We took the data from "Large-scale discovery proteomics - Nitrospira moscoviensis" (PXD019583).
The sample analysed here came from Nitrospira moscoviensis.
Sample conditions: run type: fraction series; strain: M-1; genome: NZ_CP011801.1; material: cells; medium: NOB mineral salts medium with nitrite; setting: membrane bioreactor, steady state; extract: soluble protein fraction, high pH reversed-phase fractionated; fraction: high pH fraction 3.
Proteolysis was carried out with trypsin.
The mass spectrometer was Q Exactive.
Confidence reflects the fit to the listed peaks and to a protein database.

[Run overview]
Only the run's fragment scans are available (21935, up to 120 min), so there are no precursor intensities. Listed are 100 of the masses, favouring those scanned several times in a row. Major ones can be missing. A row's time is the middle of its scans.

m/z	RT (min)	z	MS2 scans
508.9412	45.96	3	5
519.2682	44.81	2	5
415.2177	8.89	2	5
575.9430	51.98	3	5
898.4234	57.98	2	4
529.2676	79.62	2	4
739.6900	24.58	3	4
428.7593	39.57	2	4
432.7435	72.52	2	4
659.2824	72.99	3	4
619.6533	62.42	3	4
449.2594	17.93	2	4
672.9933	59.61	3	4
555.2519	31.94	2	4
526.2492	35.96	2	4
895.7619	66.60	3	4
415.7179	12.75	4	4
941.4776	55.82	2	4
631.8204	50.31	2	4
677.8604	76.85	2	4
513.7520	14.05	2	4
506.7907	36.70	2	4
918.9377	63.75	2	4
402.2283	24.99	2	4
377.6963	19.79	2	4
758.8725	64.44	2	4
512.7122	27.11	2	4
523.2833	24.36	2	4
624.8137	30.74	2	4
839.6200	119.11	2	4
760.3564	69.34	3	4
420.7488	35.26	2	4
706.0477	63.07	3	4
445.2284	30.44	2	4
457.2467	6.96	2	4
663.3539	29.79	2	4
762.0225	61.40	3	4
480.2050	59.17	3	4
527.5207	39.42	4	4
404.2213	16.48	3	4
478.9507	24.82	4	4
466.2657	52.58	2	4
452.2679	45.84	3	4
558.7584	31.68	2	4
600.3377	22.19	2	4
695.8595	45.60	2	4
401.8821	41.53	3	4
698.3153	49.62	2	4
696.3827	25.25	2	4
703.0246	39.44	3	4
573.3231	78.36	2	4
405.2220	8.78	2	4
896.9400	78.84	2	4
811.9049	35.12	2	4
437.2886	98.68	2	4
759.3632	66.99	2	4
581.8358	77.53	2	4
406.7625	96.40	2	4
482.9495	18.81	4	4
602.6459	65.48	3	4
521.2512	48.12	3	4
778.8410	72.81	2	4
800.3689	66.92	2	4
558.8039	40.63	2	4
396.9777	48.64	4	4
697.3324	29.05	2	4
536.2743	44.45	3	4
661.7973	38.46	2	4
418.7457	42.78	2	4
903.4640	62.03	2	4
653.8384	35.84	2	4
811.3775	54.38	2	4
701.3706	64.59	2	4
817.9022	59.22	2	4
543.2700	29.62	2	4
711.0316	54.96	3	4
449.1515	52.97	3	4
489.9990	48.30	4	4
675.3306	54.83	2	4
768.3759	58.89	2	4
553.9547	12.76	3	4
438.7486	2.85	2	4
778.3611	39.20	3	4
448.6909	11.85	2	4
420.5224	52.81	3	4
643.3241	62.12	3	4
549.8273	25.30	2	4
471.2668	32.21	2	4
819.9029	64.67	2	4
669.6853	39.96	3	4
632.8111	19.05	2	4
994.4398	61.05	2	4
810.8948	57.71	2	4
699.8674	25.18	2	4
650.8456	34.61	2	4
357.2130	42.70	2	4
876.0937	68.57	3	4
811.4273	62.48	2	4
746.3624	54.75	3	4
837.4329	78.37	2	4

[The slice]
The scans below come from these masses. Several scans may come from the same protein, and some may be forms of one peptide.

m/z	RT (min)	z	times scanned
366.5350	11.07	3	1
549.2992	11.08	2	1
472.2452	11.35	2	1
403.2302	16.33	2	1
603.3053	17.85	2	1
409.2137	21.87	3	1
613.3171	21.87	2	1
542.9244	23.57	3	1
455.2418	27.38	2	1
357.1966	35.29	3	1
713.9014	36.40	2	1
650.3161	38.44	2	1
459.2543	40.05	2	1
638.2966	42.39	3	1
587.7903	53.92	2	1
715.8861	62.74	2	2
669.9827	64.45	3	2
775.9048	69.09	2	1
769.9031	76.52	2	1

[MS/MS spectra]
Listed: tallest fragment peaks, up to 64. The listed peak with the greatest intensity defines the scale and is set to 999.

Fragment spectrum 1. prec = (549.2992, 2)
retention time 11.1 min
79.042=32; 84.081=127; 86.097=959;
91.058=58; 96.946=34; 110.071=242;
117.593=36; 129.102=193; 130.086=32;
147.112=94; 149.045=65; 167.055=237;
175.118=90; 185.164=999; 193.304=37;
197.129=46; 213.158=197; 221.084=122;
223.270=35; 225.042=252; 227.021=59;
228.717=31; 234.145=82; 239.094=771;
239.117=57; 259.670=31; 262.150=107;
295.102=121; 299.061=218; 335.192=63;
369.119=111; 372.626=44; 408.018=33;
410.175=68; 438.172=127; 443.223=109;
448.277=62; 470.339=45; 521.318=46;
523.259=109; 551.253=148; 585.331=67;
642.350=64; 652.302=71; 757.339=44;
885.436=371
Possible peptides:
* LVGGEGHITSK - 99%
From: Putative Histidine kinase with N-terminal NAD-binding region (NITMOv2_0123, A0A0K2G6J5)
Peak labels:
* 185.164 = a2
* 86.097 = immonium L/I
* 885.436 = y9
* 110.071 = immonium H
* 213.158 = b2
* 129.102 = y1-H2O
* 84.081 = immonium K-NH3
* 443.223 = y9^2
* 147.112 = y1
* 234.145 = y2
* 585.331 = y5
* 642.350 = y6
* 335.192 = y3
* 448.277 = y4
* 130.086 = y1-NH3

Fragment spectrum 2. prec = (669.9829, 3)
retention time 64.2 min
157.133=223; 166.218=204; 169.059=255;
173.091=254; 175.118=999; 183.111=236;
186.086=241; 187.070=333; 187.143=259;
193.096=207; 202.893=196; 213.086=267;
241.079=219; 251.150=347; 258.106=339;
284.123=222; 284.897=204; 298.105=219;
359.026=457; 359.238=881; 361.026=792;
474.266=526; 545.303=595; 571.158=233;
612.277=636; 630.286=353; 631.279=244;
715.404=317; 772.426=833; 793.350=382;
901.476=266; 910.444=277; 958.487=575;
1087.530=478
Possible peptides:
* HLDYTYQEGEGGIADALR - 99%
From: glucose-1-phosphate thymidylyltransferase (rffH, A0A0K2GG89)
Peak labels:
* 175.118 = y1
* 359.238 = y3
* 772.426 = y8
* 612.277 = b5-H2O
* 545.303 = y5
* 958.487 = y10
* 474.266 = y4
* 1087.530 = y11
* 793.350 = b6
* 630.286 = b5
* 251.150 = b2
* 258.106 = int(QE)
* 187.070 = int(EG)
* 715.404 = y7
* 901.476 = y9
* 169.059 = int(EG-H2O)

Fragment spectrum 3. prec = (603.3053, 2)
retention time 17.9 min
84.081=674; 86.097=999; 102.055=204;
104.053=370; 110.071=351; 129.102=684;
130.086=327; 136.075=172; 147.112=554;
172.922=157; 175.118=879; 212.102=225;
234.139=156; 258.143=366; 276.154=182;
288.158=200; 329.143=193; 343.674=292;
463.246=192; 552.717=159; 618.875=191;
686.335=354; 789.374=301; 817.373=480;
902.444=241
Possible peptides: unassigned

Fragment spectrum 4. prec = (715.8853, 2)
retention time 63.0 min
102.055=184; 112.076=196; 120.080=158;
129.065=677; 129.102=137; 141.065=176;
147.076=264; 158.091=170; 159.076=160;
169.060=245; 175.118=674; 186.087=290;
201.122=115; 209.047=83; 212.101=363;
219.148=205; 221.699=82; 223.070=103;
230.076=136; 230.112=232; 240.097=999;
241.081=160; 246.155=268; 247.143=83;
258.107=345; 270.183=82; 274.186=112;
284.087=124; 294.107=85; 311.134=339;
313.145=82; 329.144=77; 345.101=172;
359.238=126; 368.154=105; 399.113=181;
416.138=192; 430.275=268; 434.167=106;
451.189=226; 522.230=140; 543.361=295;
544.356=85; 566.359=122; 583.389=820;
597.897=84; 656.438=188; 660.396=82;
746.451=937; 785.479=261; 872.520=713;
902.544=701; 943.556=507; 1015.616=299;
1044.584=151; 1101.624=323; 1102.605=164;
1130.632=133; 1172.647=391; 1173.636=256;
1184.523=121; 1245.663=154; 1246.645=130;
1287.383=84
Possible peptides:
* EQAGTASEILAIAR as its M+1 isotope - 99%
From: Phosphate ABC transporter, periplasmic phosphate-binding protein (pstS, A0A0K2GC49)
Peak labels:
* 240.097 = b2-H2O
* 872.520 = y8
* 129.065 = int(AG)
* 175.118 = y1
* 943.556 = y9
* 1172.647 = y12
* 258.107 = b2
* 311.134 = b3-H2O
* 1101.624 = y11
* 543.361 = y5
* 430.275 = y4
* 246.155 = y2
* 785.479 = y7
* 230.112 = a2
* 656.438 = y6
* 102.055 = a1
* 141.065 = int(GT-H2O)
* 158.091 = y1-NH3
* 159.076 = int(GT)
* 241.081 = b2-NH3
* 1044.584 = y10
* 359.238 = y3
* 368.154 = b4-H2O
* 329.144 = b3

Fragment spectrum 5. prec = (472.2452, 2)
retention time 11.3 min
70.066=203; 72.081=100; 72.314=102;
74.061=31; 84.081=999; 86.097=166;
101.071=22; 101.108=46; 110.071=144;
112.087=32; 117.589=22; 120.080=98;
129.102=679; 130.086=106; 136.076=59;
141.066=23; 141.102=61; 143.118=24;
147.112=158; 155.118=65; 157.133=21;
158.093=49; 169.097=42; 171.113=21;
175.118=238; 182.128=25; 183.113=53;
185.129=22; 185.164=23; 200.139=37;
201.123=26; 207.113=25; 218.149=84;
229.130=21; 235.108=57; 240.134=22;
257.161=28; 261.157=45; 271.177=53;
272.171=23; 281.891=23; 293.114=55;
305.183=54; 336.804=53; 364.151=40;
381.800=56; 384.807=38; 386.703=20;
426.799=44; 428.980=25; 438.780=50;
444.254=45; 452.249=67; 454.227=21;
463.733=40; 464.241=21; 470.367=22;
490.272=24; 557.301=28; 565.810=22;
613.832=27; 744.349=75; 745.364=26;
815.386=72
Possible peptides:
* KAYEFSAK - 99%
From: GTP pyrophosphokinase (relA, A0A0K2GGB9)
Peak labels:
* 84.081 = immonium K-NH3
* 129.102 = y1-H2O
* 147.112 = y1
* 130.086 = y1-NH3
* 120.080 = immonium F
* 218.149 = y2
* 744.349 = y6
* 815.386 = y7
* 452.249 = y4
* 136.076 = immonium Y
* 305.183 = y3
* 183.113 = b2-NH3
* 101.108 = a1
* 364.151 = int(AYE)
* 463.733 = precursor-NH3^2
* 200.139 = b2
* 201.123 = y2-NH3
* 182.128 = b2-H2O

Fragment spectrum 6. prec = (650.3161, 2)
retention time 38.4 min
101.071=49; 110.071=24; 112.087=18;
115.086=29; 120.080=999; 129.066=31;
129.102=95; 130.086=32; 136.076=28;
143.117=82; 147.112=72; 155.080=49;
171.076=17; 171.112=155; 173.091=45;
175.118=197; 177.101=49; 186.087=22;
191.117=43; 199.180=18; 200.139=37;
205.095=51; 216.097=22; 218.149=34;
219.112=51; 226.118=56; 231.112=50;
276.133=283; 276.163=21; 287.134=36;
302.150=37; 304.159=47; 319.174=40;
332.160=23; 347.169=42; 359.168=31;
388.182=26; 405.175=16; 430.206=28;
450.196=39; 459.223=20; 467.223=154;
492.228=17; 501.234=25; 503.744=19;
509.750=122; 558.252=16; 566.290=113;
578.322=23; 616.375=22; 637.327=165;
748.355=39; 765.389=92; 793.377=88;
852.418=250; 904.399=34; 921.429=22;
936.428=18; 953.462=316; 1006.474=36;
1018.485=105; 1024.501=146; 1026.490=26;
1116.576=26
Possible peptides:
* AGFATSQAVYER - 99%
From: S-transferase (yqjG, A0A0K2GH94)
Peak labels:
* 120.080 = immonium F
* 953.462 = y8
* 276.133 = b3
* 852.418 = y7
* 175.118 = y1
* 637.327 = y5
* 171.112 = int(AV)
* 467.223 = y3
* 1024.501 = y9
* 566.290 = y4
* 765.389 = y6
* 143.117 = int(AV-CO)
* 205.095 = int(GF)
* 219.112 = int(FA)
* 155.080 = int(AT-H2O)
* 101.071 = a2
* 177.101 = int(GF-CO)
* 304.159 = y2
* 173.091 = int(AT)
* 191.117 = int(FA-CO)
* 347.169 = b4
* 319.174 = a4
* 748.355 = y6-NH3
* 450.196 = y3-NH3
* 287.134 = y2-NH3
* 129.066 = b2
* 136.076 = immonium Y
* 430.206 = b5-H2O
* 388.182 = int(ATSQ)
* 216.097 = int(SQ)
* 503.744 = y9-H2O^2
* 112.087 = immonium R-NH3

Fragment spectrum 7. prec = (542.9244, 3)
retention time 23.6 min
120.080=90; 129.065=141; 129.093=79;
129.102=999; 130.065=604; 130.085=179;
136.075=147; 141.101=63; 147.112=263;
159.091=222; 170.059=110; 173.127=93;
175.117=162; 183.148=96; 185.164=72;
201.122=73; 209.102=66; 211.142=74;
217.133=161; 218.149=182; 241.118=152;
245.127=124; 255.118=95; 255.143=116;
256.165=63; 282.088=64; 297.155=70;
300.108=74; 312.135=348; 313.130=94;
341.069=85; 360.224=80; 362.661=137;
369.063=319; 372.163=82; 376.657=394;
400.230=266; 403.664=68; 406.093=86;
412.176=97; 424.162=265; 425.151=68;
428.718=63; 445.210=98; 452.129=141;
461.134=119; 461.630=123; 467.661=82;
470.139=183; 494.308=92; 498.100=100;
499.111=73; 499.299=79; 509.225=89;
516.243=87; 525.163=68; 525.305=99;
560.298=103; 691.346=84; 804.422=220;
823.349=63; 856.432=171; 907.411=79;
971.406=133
Possible peptides:
* HAYHNEAPFAEAAAK - 99%
From: asparagine synthase (glutamine-hydrolyzing) (NITMOv2_3397, A0A0K2GG08)
Peak labels:
* 129.102 = y1-H2O
* 376.657 = b6^2
* 312.135 = b5^2
* 147.112 = y1
* 804.422 = y8
* 218.149 = y2
* 130.085 = y1-NH3
* 136.075 = immonium Y
* 560.298 = y6
* 412.176 = b7^2
* 255.118 = b4^2
* 120.080 = immonium F
* 509.225 = b4
* 516.243 = int(PFAEA)
* 372.163 = b3
* 360.224 = y4
* 201.122 = y2-NH3
* 403.664 = b7-NH3^2
* 209.102 = b2
* 823.349 = b7

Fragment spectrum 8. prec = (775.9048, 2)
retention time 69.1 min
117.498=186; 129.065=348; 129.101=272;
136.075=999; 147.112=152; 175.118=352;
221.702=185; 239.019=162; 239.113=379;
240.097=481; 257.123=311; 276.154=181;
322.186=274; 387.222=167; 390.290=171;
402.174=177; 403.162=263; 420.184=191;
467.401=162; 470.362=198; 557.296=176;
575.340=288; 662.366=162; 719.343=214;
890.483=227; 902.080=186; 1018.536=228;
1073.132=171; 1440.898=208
Possible peptides:
* QQYIQEVSSLVEK - 99%
From: GTP pyrophosphokinase (relA, A0A0K2GGB9)
Peak labels:
* 136.075 = immonium Y
* 240.097 = b2-NH3
* 239.113 = b2-H2O
* 257.123 = b2
* 575.340 = y5
* 129.101 = y1-H2O
* 403.162 = b3-NH3
* 1018.536 = y9
* 890.483 = y8
* 420.184 = b3
* 276.154 = y2
* 402.174 = b3-H2O
* 387.222 = int(VSSL)
* 662.366 = y6
* 147.112 = y1

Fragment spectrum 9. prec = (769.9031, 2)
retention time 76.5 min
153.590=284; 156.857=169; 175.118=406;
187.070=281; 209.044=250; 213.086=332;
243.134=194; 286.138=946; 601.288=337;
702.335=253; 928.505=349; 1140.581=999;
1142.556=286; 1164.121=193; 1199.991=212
Possible peptides:
* ADVIPDLLTPEEAR - 99%
From: D-xylulose 5-phosphate/D-fructose 6-phosphate phosphoketolase (NITMOv2_3892, A0A0K2GHE8)
Peak labels:
* 1140.581 = y10
* 286.138 = b3
* 175.118 = y1
* 928.505 = y8
* 601.288 = y5
* 213.086 = int(PD)
* 187.070 = b2
* 702.335 = y6

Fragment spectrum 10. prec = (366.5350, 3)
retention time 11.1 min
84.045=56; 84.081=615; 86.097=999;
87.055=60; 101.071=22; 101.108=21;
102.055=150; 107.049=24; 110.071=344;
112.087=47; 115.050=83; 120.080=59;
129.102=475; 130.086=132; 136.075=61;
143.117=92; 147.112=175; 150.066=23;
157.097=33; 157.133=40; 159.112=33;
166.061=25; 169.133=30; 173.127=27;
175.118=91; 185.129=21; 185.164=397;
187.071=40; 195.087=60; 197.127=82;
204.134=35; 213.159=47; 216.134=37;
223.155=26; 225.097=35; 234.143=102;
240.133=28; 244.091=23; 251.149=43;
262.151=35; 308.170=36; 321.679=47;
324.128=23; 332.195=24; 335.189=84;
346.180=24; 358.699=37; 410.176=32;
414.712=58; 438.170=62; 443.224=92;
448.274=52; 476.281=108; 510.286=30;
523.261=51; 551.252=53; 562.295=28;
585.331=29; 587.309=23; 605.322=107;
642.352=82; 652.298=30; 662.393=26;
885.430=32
The same neutral mass as scan 1, at another charge and at about the same time. Recurring here: that scan's y1, y2, y3, y4, y5, y6, y9 and y9^2.
Possible peptides:
* LVGGEGHITSK - 99%
From: Putative Histidine kinase with N-terminal NAD-binding region (NITMOv2_0123, A0A0K2G6J5)
Peak labels:
* 86.097 = immonium L/I
* 84.081 = immonium K-NH3
* 129.102 = y1-H2O
* 185.164 = a2
* 110.071 = immonium H
* 147.112 = y1
* 102.055 = immonium E
* 130.086 = y1-NH3
* 234.143 = y2
* 443.224 = y9^2
* 335.189 = y3
* 115.050 = int(GG)
* 642.352 = y6
* 87.055 = int(GG-CO)
* 195.087 = int(GH)
* 414.712 = y8^2
* 84.045 = immonium E-H2O
* 448.274 = y4
* 321.679 = y6^2
* 213.159 = b2
* 251.149 = int(HI)
* 187.071 = int(GE)
* 216.134 = y2-H2O
* 308.170 = int(GHI)
* 157.097 = int(VG)
* 885.430 = y9
* 585.331 = y5
* 223.155 = int(HI-CO)
* 324.128 = int(EGH)
* 244.091 = int(GGE)
* 101.108 = immonium K

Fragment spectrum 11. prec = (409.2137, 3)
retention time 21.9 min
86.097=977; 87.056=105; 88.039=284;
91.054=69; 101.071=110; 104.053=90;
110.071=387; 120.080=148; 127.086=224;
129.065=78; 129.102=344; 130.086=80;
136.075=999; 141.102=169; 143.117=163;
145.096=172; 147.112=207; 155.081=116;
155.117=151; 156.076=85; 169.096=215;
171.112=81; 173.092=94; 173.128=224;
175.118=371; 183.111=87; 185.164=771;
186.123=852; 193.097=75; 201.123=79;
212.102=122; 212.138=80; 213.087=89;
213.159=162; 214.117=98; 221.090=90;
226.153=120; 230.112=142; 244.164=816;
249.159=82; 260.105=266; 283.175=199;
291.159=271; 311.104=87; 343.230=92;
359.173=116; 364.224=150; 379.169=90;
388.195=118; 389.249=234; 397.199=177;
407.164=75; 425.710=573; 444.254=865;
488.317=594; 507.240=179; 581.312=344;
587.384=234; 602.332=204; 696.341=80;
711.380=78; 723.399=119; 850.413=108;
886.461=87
Possible peptides:
* VLYGPDHPTAR - 99%
From: Putative Peptidase M16 (NITMOv2_4602, A0A0K2GJE6)
Peak labels:
* 136.075 = immonium Y
* 86.097 = immonium L/I
* 444.254 = y4
* 185.164 = a2
* 425.710 = y8^2
* 110.071 = immonium H
* 175.118 = y1
* 581.312 = y5
* 88.039 = immonium D
* 291.159 = y5^2
* 127.086 = int(GP-CO)
* 507.240 = y9^2
* 397.199 = y7^2
* 145.096 = int(TA-CO)
* 213.159 = b2
* 388.195 = y7-H2O^2
* 155.081 = int(GP)
* 850.413 = y8
* 214.117 = y4-NH3^2
* 173.092 = int(TA)
* 221.090 = int(YG)
* 213.087 = int(PD)
* 696.341 = y6
* 193.097 = int(YG-CO)
* 407.164 = int(GPDH)

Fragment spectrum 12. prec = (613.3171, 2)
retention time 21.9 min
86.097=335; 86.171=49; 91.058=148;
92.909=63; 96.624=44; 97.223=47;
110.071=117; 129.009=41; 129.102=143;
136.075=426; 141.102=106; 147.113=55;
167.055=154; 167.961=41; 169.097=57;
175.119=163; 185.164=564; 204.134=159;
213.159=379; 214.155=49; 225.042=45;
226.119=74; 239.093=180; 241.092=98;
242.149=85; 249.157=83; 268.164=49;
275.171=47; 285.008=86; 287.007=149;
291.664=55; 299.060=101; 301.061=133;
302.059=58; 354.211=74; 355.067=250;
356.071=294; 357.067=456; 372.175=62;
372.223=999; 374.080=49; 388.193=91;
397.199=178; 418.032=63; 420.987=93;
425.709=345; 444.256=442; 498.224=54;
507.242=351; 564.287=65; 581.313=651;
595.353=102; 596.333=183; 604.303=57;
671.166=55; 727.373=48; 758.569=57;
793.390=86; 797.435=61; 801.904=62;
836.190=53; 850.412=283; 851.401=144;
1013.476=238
Same neutral mass as scan 11, in a different charge state and at about the same time. Shared peaks include scan 11's b2, y1, y4, y5, y7^2, y8, y8^2 and y9^2.
Possible peptides:
* VLYGPDHPTAR - 99%
From: Putative Peptidase M16 (NITMOv2_4602, A0A0K2GJE6)
Peak labels:
* 581.313 = y5
* 185.164 = a2
* 444.256 = y4
* 136.075 = immonium Y
* 213.159 = b2
* 507.242 = y9^2
* 425.709 = y8^2
* 86.097 = immonium L/I
* 850.412 = y8
* 1013.476 = y9
* 397.199 = y7^2
* 175.119 = y1
* 110.071 = immonium H
* 388.193 = y7-H2O^2
* 793.390 = y7
* 564.287 = y5-NH3

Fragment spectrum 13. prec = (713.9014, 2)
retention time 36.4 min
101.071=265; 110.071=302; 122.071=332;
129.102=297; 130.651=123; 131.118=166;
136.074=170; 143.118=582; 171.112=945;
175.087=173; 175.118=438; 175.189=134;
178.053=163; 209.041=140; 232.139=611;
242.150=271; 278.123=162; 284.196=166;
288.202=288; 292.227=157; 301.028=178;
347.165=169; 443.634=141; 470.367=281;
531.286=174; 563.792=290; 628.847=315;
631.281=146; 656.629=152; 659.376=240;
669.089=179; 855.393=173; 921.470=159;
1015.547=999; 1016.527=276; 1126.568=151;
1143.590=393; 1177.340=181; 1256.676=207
Possible peptides:
* AVLQGGELKNEIR - 99%
From: Phosphate ABC transporter, periplasmic phosphate-binding protein (pstS, A0A0K2GC49)
Peak labels:
* 1015.547 = y9
* 171.112 = b2
* 143.118 = a2
* 175.118 = y1
* 628.847 = y11^2
* 563.792 = y10-NH3^2
* 288.202 = y2
* 242.150 = int(LQ)
* 101.071 = immonium Q
* 659.376 = y5
* 1256.676 = y11
* 531.286 = y4
* 284.196 = b3
* 1126.568 = y10-NH3

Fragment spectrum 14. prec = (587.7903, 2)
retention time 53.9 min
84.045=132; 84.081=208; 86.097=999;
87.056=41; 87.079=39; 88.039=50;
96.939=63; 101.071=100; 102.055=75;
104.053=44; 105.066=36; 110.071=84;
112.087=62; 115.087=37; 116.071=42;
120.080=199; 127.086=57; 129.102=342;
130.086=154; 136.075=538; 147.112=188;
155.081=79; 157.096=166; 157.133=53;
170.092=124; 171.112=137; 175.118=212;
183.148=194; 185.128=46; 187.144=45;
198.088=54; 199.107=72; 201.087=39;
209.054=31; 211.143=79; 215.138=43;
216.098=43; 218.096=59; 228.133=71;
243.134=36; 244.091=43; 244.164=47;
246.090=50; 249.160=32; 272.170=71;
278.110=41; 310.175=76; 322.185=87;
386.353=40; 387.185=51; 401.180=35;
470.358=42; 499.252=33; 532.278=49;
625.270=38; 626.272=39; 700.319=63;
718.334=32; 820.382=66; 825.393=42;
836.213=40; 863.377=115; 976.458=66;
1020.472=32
Possible peptides:
* TPLYNEFYK - 99%
From: HTH luxR-type domain-containing protein (NITMOv2_1813, A0A0K2GBB2)
Peak labels:
* 86.097 = immonium L/I
* 136.075 = immonium Y
* 129.102 = y1-H2O
* 84.081 = immonium K-NH3
* 120.080 = immonium F
* 183.148 = int(PL-CO)
* 147.112 = y1
* 130.086 = y1-NH3
* 171.112 = a2
* 84.045 = immonium E-H2O
* 863.377 = y6
* 211.143 = int(PL)
* 310.175 = y2
* 102.055 = immonium E
* 199.107 = b2
* 976.458 = y7
* 700.319 = y5
* 216.098 = int(NE-CO)
* 244.091 = int(NE)
* 87.056 = immonium N
* 278.110 = int(YN)
* 718.334 = b6

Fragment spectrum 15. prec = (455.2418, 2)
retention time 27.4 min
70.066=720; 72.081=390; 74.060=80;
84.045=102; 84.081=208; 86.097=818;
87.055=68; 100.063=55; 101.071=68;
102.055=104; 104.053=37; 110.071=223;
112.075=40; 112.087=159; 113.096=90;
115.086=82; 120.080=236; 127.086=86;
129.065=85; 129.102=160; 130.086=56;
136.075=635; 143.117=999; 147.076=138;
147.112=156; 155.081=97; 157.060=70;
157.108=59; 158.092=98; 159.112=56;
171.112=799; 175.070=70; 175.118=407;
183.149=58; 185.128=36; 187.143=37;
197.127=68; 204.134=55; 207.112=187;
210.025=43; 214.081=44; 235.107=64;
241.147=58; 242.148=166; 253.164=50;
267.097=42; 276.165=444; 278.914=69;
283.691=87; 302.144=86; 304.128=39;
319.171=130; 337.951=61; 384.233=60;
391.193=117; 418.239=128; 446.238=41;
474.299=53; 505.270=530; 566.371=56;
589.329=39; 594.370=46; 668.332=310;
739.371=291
Possible peptides:
* GLAYSVGSR - 99%
From: Putative Peptidase M16 (NITMOv2_4602, A0A0K2GJE6)
Peak labels:
* 143.117 = a2
* 86.097 = immonium L/I
* 171.112 = b2
* 136.075 = immonium Y
* 505.270 = y5
* 175.118 = y1
* 72.081 = immonium V
* 668.332 = y6
* 739.371 = y7
* 207.112 = int(AY-CO)
* 242.148 = b3
* 112.087 = immonium R-NH3
* 319.171 = y3
* 418.239 = y4
* 158.092 = y1-NH3
* 302.144 = y3-NH3
* 235.107 = int(AY)
* 157.108 = y1-H2O
* 446.238 = precursor-H2O^2
* 185.128 = int(LA)

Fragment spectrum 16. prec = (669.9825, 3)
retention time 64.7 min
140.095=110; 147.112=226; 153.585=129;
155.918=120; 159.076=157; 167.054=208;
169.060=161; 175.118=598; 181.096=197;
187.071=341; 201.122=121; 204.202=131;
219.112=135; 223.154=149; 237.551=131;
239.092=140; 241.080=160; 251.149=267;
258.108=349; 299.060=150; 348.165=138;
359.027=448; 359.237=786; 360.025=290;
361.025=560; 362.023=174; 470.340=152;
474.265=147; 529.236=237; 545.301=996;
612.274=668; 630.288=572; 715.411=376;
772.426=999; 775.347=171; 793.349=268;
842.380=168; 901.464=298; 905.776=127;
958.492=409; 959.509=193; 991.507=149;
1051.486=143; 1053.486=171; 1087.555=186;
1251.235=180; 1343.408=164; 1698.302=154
Same precursor as scan 2 and at about the same time. Shared peaks include scan 2's y1, y3, y4, y5, y7, y8, y9 and y10.
Possible peptides:
* HLDYTYQEGEGGIADALR - 99%
From: glucose-1-phosphate thymidylyltransferase (rffH, A0A0K2GG89)
Peak labels:
* 772.426 = y8
* 545.301 = y5
* 359.237 = y3
* 612.274 = b5-H2O
* 175.118 = y1
* 630.288 = b5
* 958.492 = y10
* 715.411 = y7
* 258.108 = int(QE)
* 187.071 = int(EG)
* 901.464 = y9
* 793.349 = b6
* 251.149 = b2
* 529.236 = b4
* 775.347 = b6-H2O
* 169.060 = int(EG-H2O)
* 159.076 = int(EG-CO)
* 223.154 = a2
* 474.265 = y4
* 348.165 = b3-H2O

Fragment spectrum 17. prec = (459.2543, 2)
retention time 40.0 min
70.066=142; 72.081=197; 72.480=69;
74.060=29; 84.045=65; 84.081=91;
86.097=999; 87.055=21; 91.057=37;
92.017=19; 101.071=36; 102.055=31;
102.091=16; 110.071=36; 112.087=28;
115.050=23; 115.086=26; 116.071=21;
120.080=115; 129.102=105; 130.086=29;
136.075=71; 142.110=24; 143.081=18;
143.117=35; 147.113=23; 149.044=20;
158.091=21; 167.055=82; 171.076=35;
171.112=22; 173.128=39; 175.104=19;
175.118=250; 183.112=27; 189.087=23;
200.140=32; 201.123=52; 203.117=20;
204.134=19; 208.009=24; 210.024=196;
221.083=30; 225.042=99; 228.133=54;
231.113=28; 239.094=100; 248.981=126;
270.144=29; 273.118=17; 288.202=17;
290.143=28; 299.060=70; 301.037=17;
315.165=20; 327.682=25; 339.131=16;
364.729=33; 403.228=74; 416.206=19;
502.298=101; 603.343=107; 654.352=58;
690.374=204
Possible peptides:
* GGLSTVLDR - 99%
From: Precorrin-6Y C(5,15)-methyltransferase (Decarboxylating) (cobL, A0A0K2GAP8)
Peak labels:
* 86.097 = immonium L/I
* 175.118 = y1
* 690.374 = y6
* 72.081 = immonium V
* 603.343 = y5
* 502.298 = y4
* 403.228 = y3
* 228.133 = b3
* 201.123 = int(LS)
* 173.128 = int(LS-CO)
* 143.117 = int(GL-CO)
* 171.076 = int(ST-H2O)
* 200.140 = a3
* 74.060 = immonium T
* 290.143 = y2
* 112.087 = immonium R-NH3
* 183.112 = int(LS-H2O)
* 115.050 = b2
* 189.087 = int(ST)
* 171.112 = int(GL)
* 87.055 = a2
* 158.091 = y1-NH3
* 315.165 = b4
* 273.118 = y2-NH3

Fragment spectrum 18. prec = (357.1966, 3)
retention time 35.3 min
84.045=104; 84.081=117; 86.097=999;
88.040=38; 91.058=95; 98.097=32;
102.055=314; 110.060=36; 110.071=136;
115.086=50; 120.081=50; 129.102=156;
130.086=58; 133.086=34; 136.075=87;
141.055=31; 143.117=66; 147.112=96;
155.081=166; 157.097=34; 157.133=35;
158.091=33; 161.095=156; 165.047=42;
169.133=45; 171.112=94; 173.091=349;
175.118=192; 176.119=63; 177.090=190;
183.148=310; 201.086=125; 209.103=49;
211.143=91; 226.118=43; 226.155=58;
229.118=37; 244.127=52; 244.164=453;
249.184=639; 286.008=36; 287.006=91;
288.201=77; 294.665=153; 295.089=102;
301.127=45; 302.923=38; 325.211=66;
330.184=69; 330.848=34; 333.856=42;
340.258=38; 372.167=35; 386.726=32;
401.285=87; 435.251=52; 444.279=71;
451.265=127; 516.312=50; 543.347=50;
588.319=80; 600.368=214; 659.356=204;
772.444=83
Possible peptides:
* AEPLAHYLR - 99%
From: Precorrin-6Y C(5,15)-methyltransferase (Decarboxylating) (cobL, A0A0K2GAP8)
Peak labels:
* 86.097 = immonium L/I
* 173.091 = a2
* 102.055 = immonium E
* 659.356 = y5
* 175.118 = y1
* 294.665 = y4^2
* 110.071 = immonium H
* 451.265 = y3
* 201.086 = b2
* 84.045 = immonium E-H2O
* 136.075 = immonium Y
* 772.444 = y6
* 588.319 = y4
* 288.201 = y2
* 330.184 = y5^2
* 435.251 = y7^2
* 372.167 = int(AHY)
* 158.091 = y1-NH3
* 386.726 = y6^2

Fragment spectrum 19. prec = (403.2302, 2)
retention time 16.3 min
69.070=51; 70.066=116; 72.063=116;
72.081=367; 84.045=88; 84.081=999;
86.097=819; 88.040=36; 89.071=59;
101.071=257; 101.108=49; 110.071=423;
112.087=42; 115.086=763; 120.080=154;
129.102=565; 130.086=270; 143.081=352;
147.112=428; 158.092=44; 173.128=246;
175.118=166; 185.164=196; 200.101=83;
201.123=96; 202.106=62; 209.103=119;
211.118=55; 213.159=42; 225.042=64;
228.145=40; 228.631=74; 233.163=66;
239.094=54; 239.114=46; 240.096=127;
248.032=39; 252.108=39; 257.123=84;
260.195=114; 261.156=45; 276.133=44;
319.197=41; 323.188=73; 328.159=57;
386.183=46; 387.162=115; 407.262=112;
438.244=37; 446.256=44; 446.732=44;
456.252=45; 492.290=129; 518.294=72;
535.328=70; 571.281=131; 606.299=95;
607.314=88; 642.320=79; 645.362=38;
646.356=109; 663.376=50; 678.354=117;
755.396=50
Possible peptides:
* AAQQFIK - 99%
From: glucose-1-phosphate thymidylyltransferase (rffH, A0A0K2GG89)
Peak labels:
* 84.081 = immonium K-NH3
* 86.097 = immonium L/I
* 115.086 = a2
* 129.102 = y1-H2O
* 147.112 = y1
* 143.081 = b2
* 130.086 = y1-NH3
* 101.071 = immonium Q
* 120.080 = immonium F
* 260.195 = y2
* 407.262 = y3
* 646.356 = y5-NH3
* 84.045 = immonium Q-NH3
* 642.320 = b6-NH3
* 518.294 = y4-NH3
* 328.159 = int(AQQ)
* 663.376 = y5
* 101.108 = immonium K
Probable second peptide in the scan: ARVEDALHATK [z=3] - b2 228.145, y3 319.197, b4 456.252, b5 571.281, b7 755.396

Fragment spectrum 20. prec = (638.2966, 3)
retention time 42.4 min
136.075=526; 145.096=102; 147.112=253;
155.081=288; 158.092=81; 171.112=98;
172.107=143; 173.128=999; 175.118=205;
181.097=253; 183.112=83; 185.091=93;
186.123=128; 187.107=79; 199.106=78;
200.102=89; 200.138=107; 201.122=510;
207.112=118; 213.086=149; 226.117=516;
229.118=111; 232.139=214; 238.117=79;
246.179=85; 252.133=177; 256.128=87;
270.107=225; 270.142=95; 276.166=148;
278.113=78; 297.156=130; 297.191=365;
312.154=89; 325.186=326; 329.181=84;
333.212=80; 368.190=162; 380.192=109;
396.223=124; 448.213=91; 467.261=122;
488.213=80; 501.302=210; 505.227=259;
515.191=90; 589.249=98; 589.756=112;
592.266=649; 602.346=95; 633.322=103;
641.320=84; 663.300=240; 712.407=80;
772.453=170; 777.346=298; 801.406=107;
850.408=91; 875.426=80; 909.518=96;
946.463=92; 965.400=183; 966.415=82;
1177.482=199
Possible peptides:
* AAPGAVPTAPDGMNASGSEGR - 99%
From: Peptidoglycan-associated protein (pal, A0A0K2GHI3)
Peak labels:
* 592.266 = y6
* 226.117 = int(APG)
* 325.186 = int(PGAV)
* 777.346 = y8
* 505.227 = y5
* 181.097 = y3^2
* 663.300 = y7
* 270.107 = int(PDG)
* 232.139 = y2
* 175.118 = y1
* 1177.482 = y12
* 965.400 = y10
* 252.133 = int(PTA-H2O)
* 368.190 = b5
* 297.156 = b4
* 467.261 = b6
* 589.756 = y12^2 iso1
* 589.249 = y12^2
* 270.142 = int(PTA)
* 448.213 = y4
* 515.191 = int(PDGMN)
* 158.092 = y1-NH3
* 488.213 = y5-NH3

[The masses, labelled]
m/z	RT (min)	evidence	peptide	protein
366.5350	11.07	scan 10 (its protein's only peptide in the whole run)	LVGGEGHITSK	Putative Histidine kinase with N-terminal NAD-binding region (A0A0K2G6J5) (rests on one peptide)
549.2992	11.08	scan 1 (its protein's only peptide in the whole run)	LVGGEGHITSK	Putative Histidine kinase with N-terminal NAD-binding region (A0A0K2G6J5) (rests on one peptide)
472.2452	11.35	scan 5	KAYEFSAK	relA
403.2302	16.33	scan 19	AAQQFIK	rffH
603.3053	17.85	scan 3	no label	-
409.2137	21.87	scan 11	VLYGPDHPTAR	Putative Peptidase M16 (A0A0K2GJE6)
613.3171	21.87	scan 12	VLYGPDHPTAR	Putative Peptidase M16 (A0A0K2GJE6)
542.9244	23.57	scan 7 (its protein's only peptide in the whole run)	HAYHNEAPFAEAAAK	asparagine synthase (glutamine-hydrolyzing) (A0A0K2GG08) (rests on one peptide)
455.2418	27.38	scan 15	GLAYSVGSR	Putative Peptidase M16 (A0A0K2GJE6)
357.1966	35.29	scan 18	AEPLAHYLR	cobL
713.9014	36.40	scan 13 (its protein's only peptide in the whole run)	AVLQGGELKNEIR	pstS (rests on one peptide)
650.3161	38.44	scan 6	AGFATSQAVYER	yqjG
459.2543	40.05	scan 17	GGLSTVLDR	cobL
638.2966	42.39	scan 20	AAPGAVPTAPDGMNASGSEGR	pal
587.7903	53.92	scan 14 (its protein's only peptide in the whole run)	TPLYNEFYK	HTH luxR-type domain-containing protein (A0A0K2GBB2) (rests on one peptide)
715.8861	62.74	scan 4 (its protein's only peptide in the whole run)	EQAGTASEILAIAR as its M+1 isotope	pstS (rests on one peptide)
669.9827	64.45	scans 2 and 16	HLDYTYQEGEGGIADALR	rffH
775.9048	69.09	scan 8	QQYIQEVSSLVEK	relA
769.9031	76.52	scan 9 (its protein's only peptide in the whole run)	ADVIPDLLTPEEAR	D-xylulose 5-phosphate/D-fructose 6-phosphate phosphoketolase (A0A0K2GHE8) (rests on one peptide)

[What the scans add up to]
- Scans 2, 16 and 19: 2 peptides of glucose-1-phosphate thymidylyltransferase (rffH, A0A0K2GG89). These scans cover residues 75-92 and 119-125 of its 243 residues.
- Scans 4 and 13: 2 peptides of Phosphate ABC transporter, periplasmic phosphate-binding protein (pstS, A0A0K2GC49). These scans cover residues 229-255 of its 370 residues.
- Scans 5 and 8: 2 peptides of GTP pyrophosphokinase (relA, A0A0K2GGB9). These scans cover residues 30-37 and 215-227 of its 726 residues.
- Scans 11, 12 and 15: 2 peptides of Putative Peptidase M16 (NITMOv2_4602, A0A0K2GJE6). These scans cover residues 203-213 and 342-350 of its 492 residues.
- Scans 17 and 18: 2 peptides of Precorrin-6Y C(5,15)-methyltransferase (Decarboxylating) (cobL, A0A0K2GAP8). These scans cover residues 56-64 and 388-396 of its 418 residues.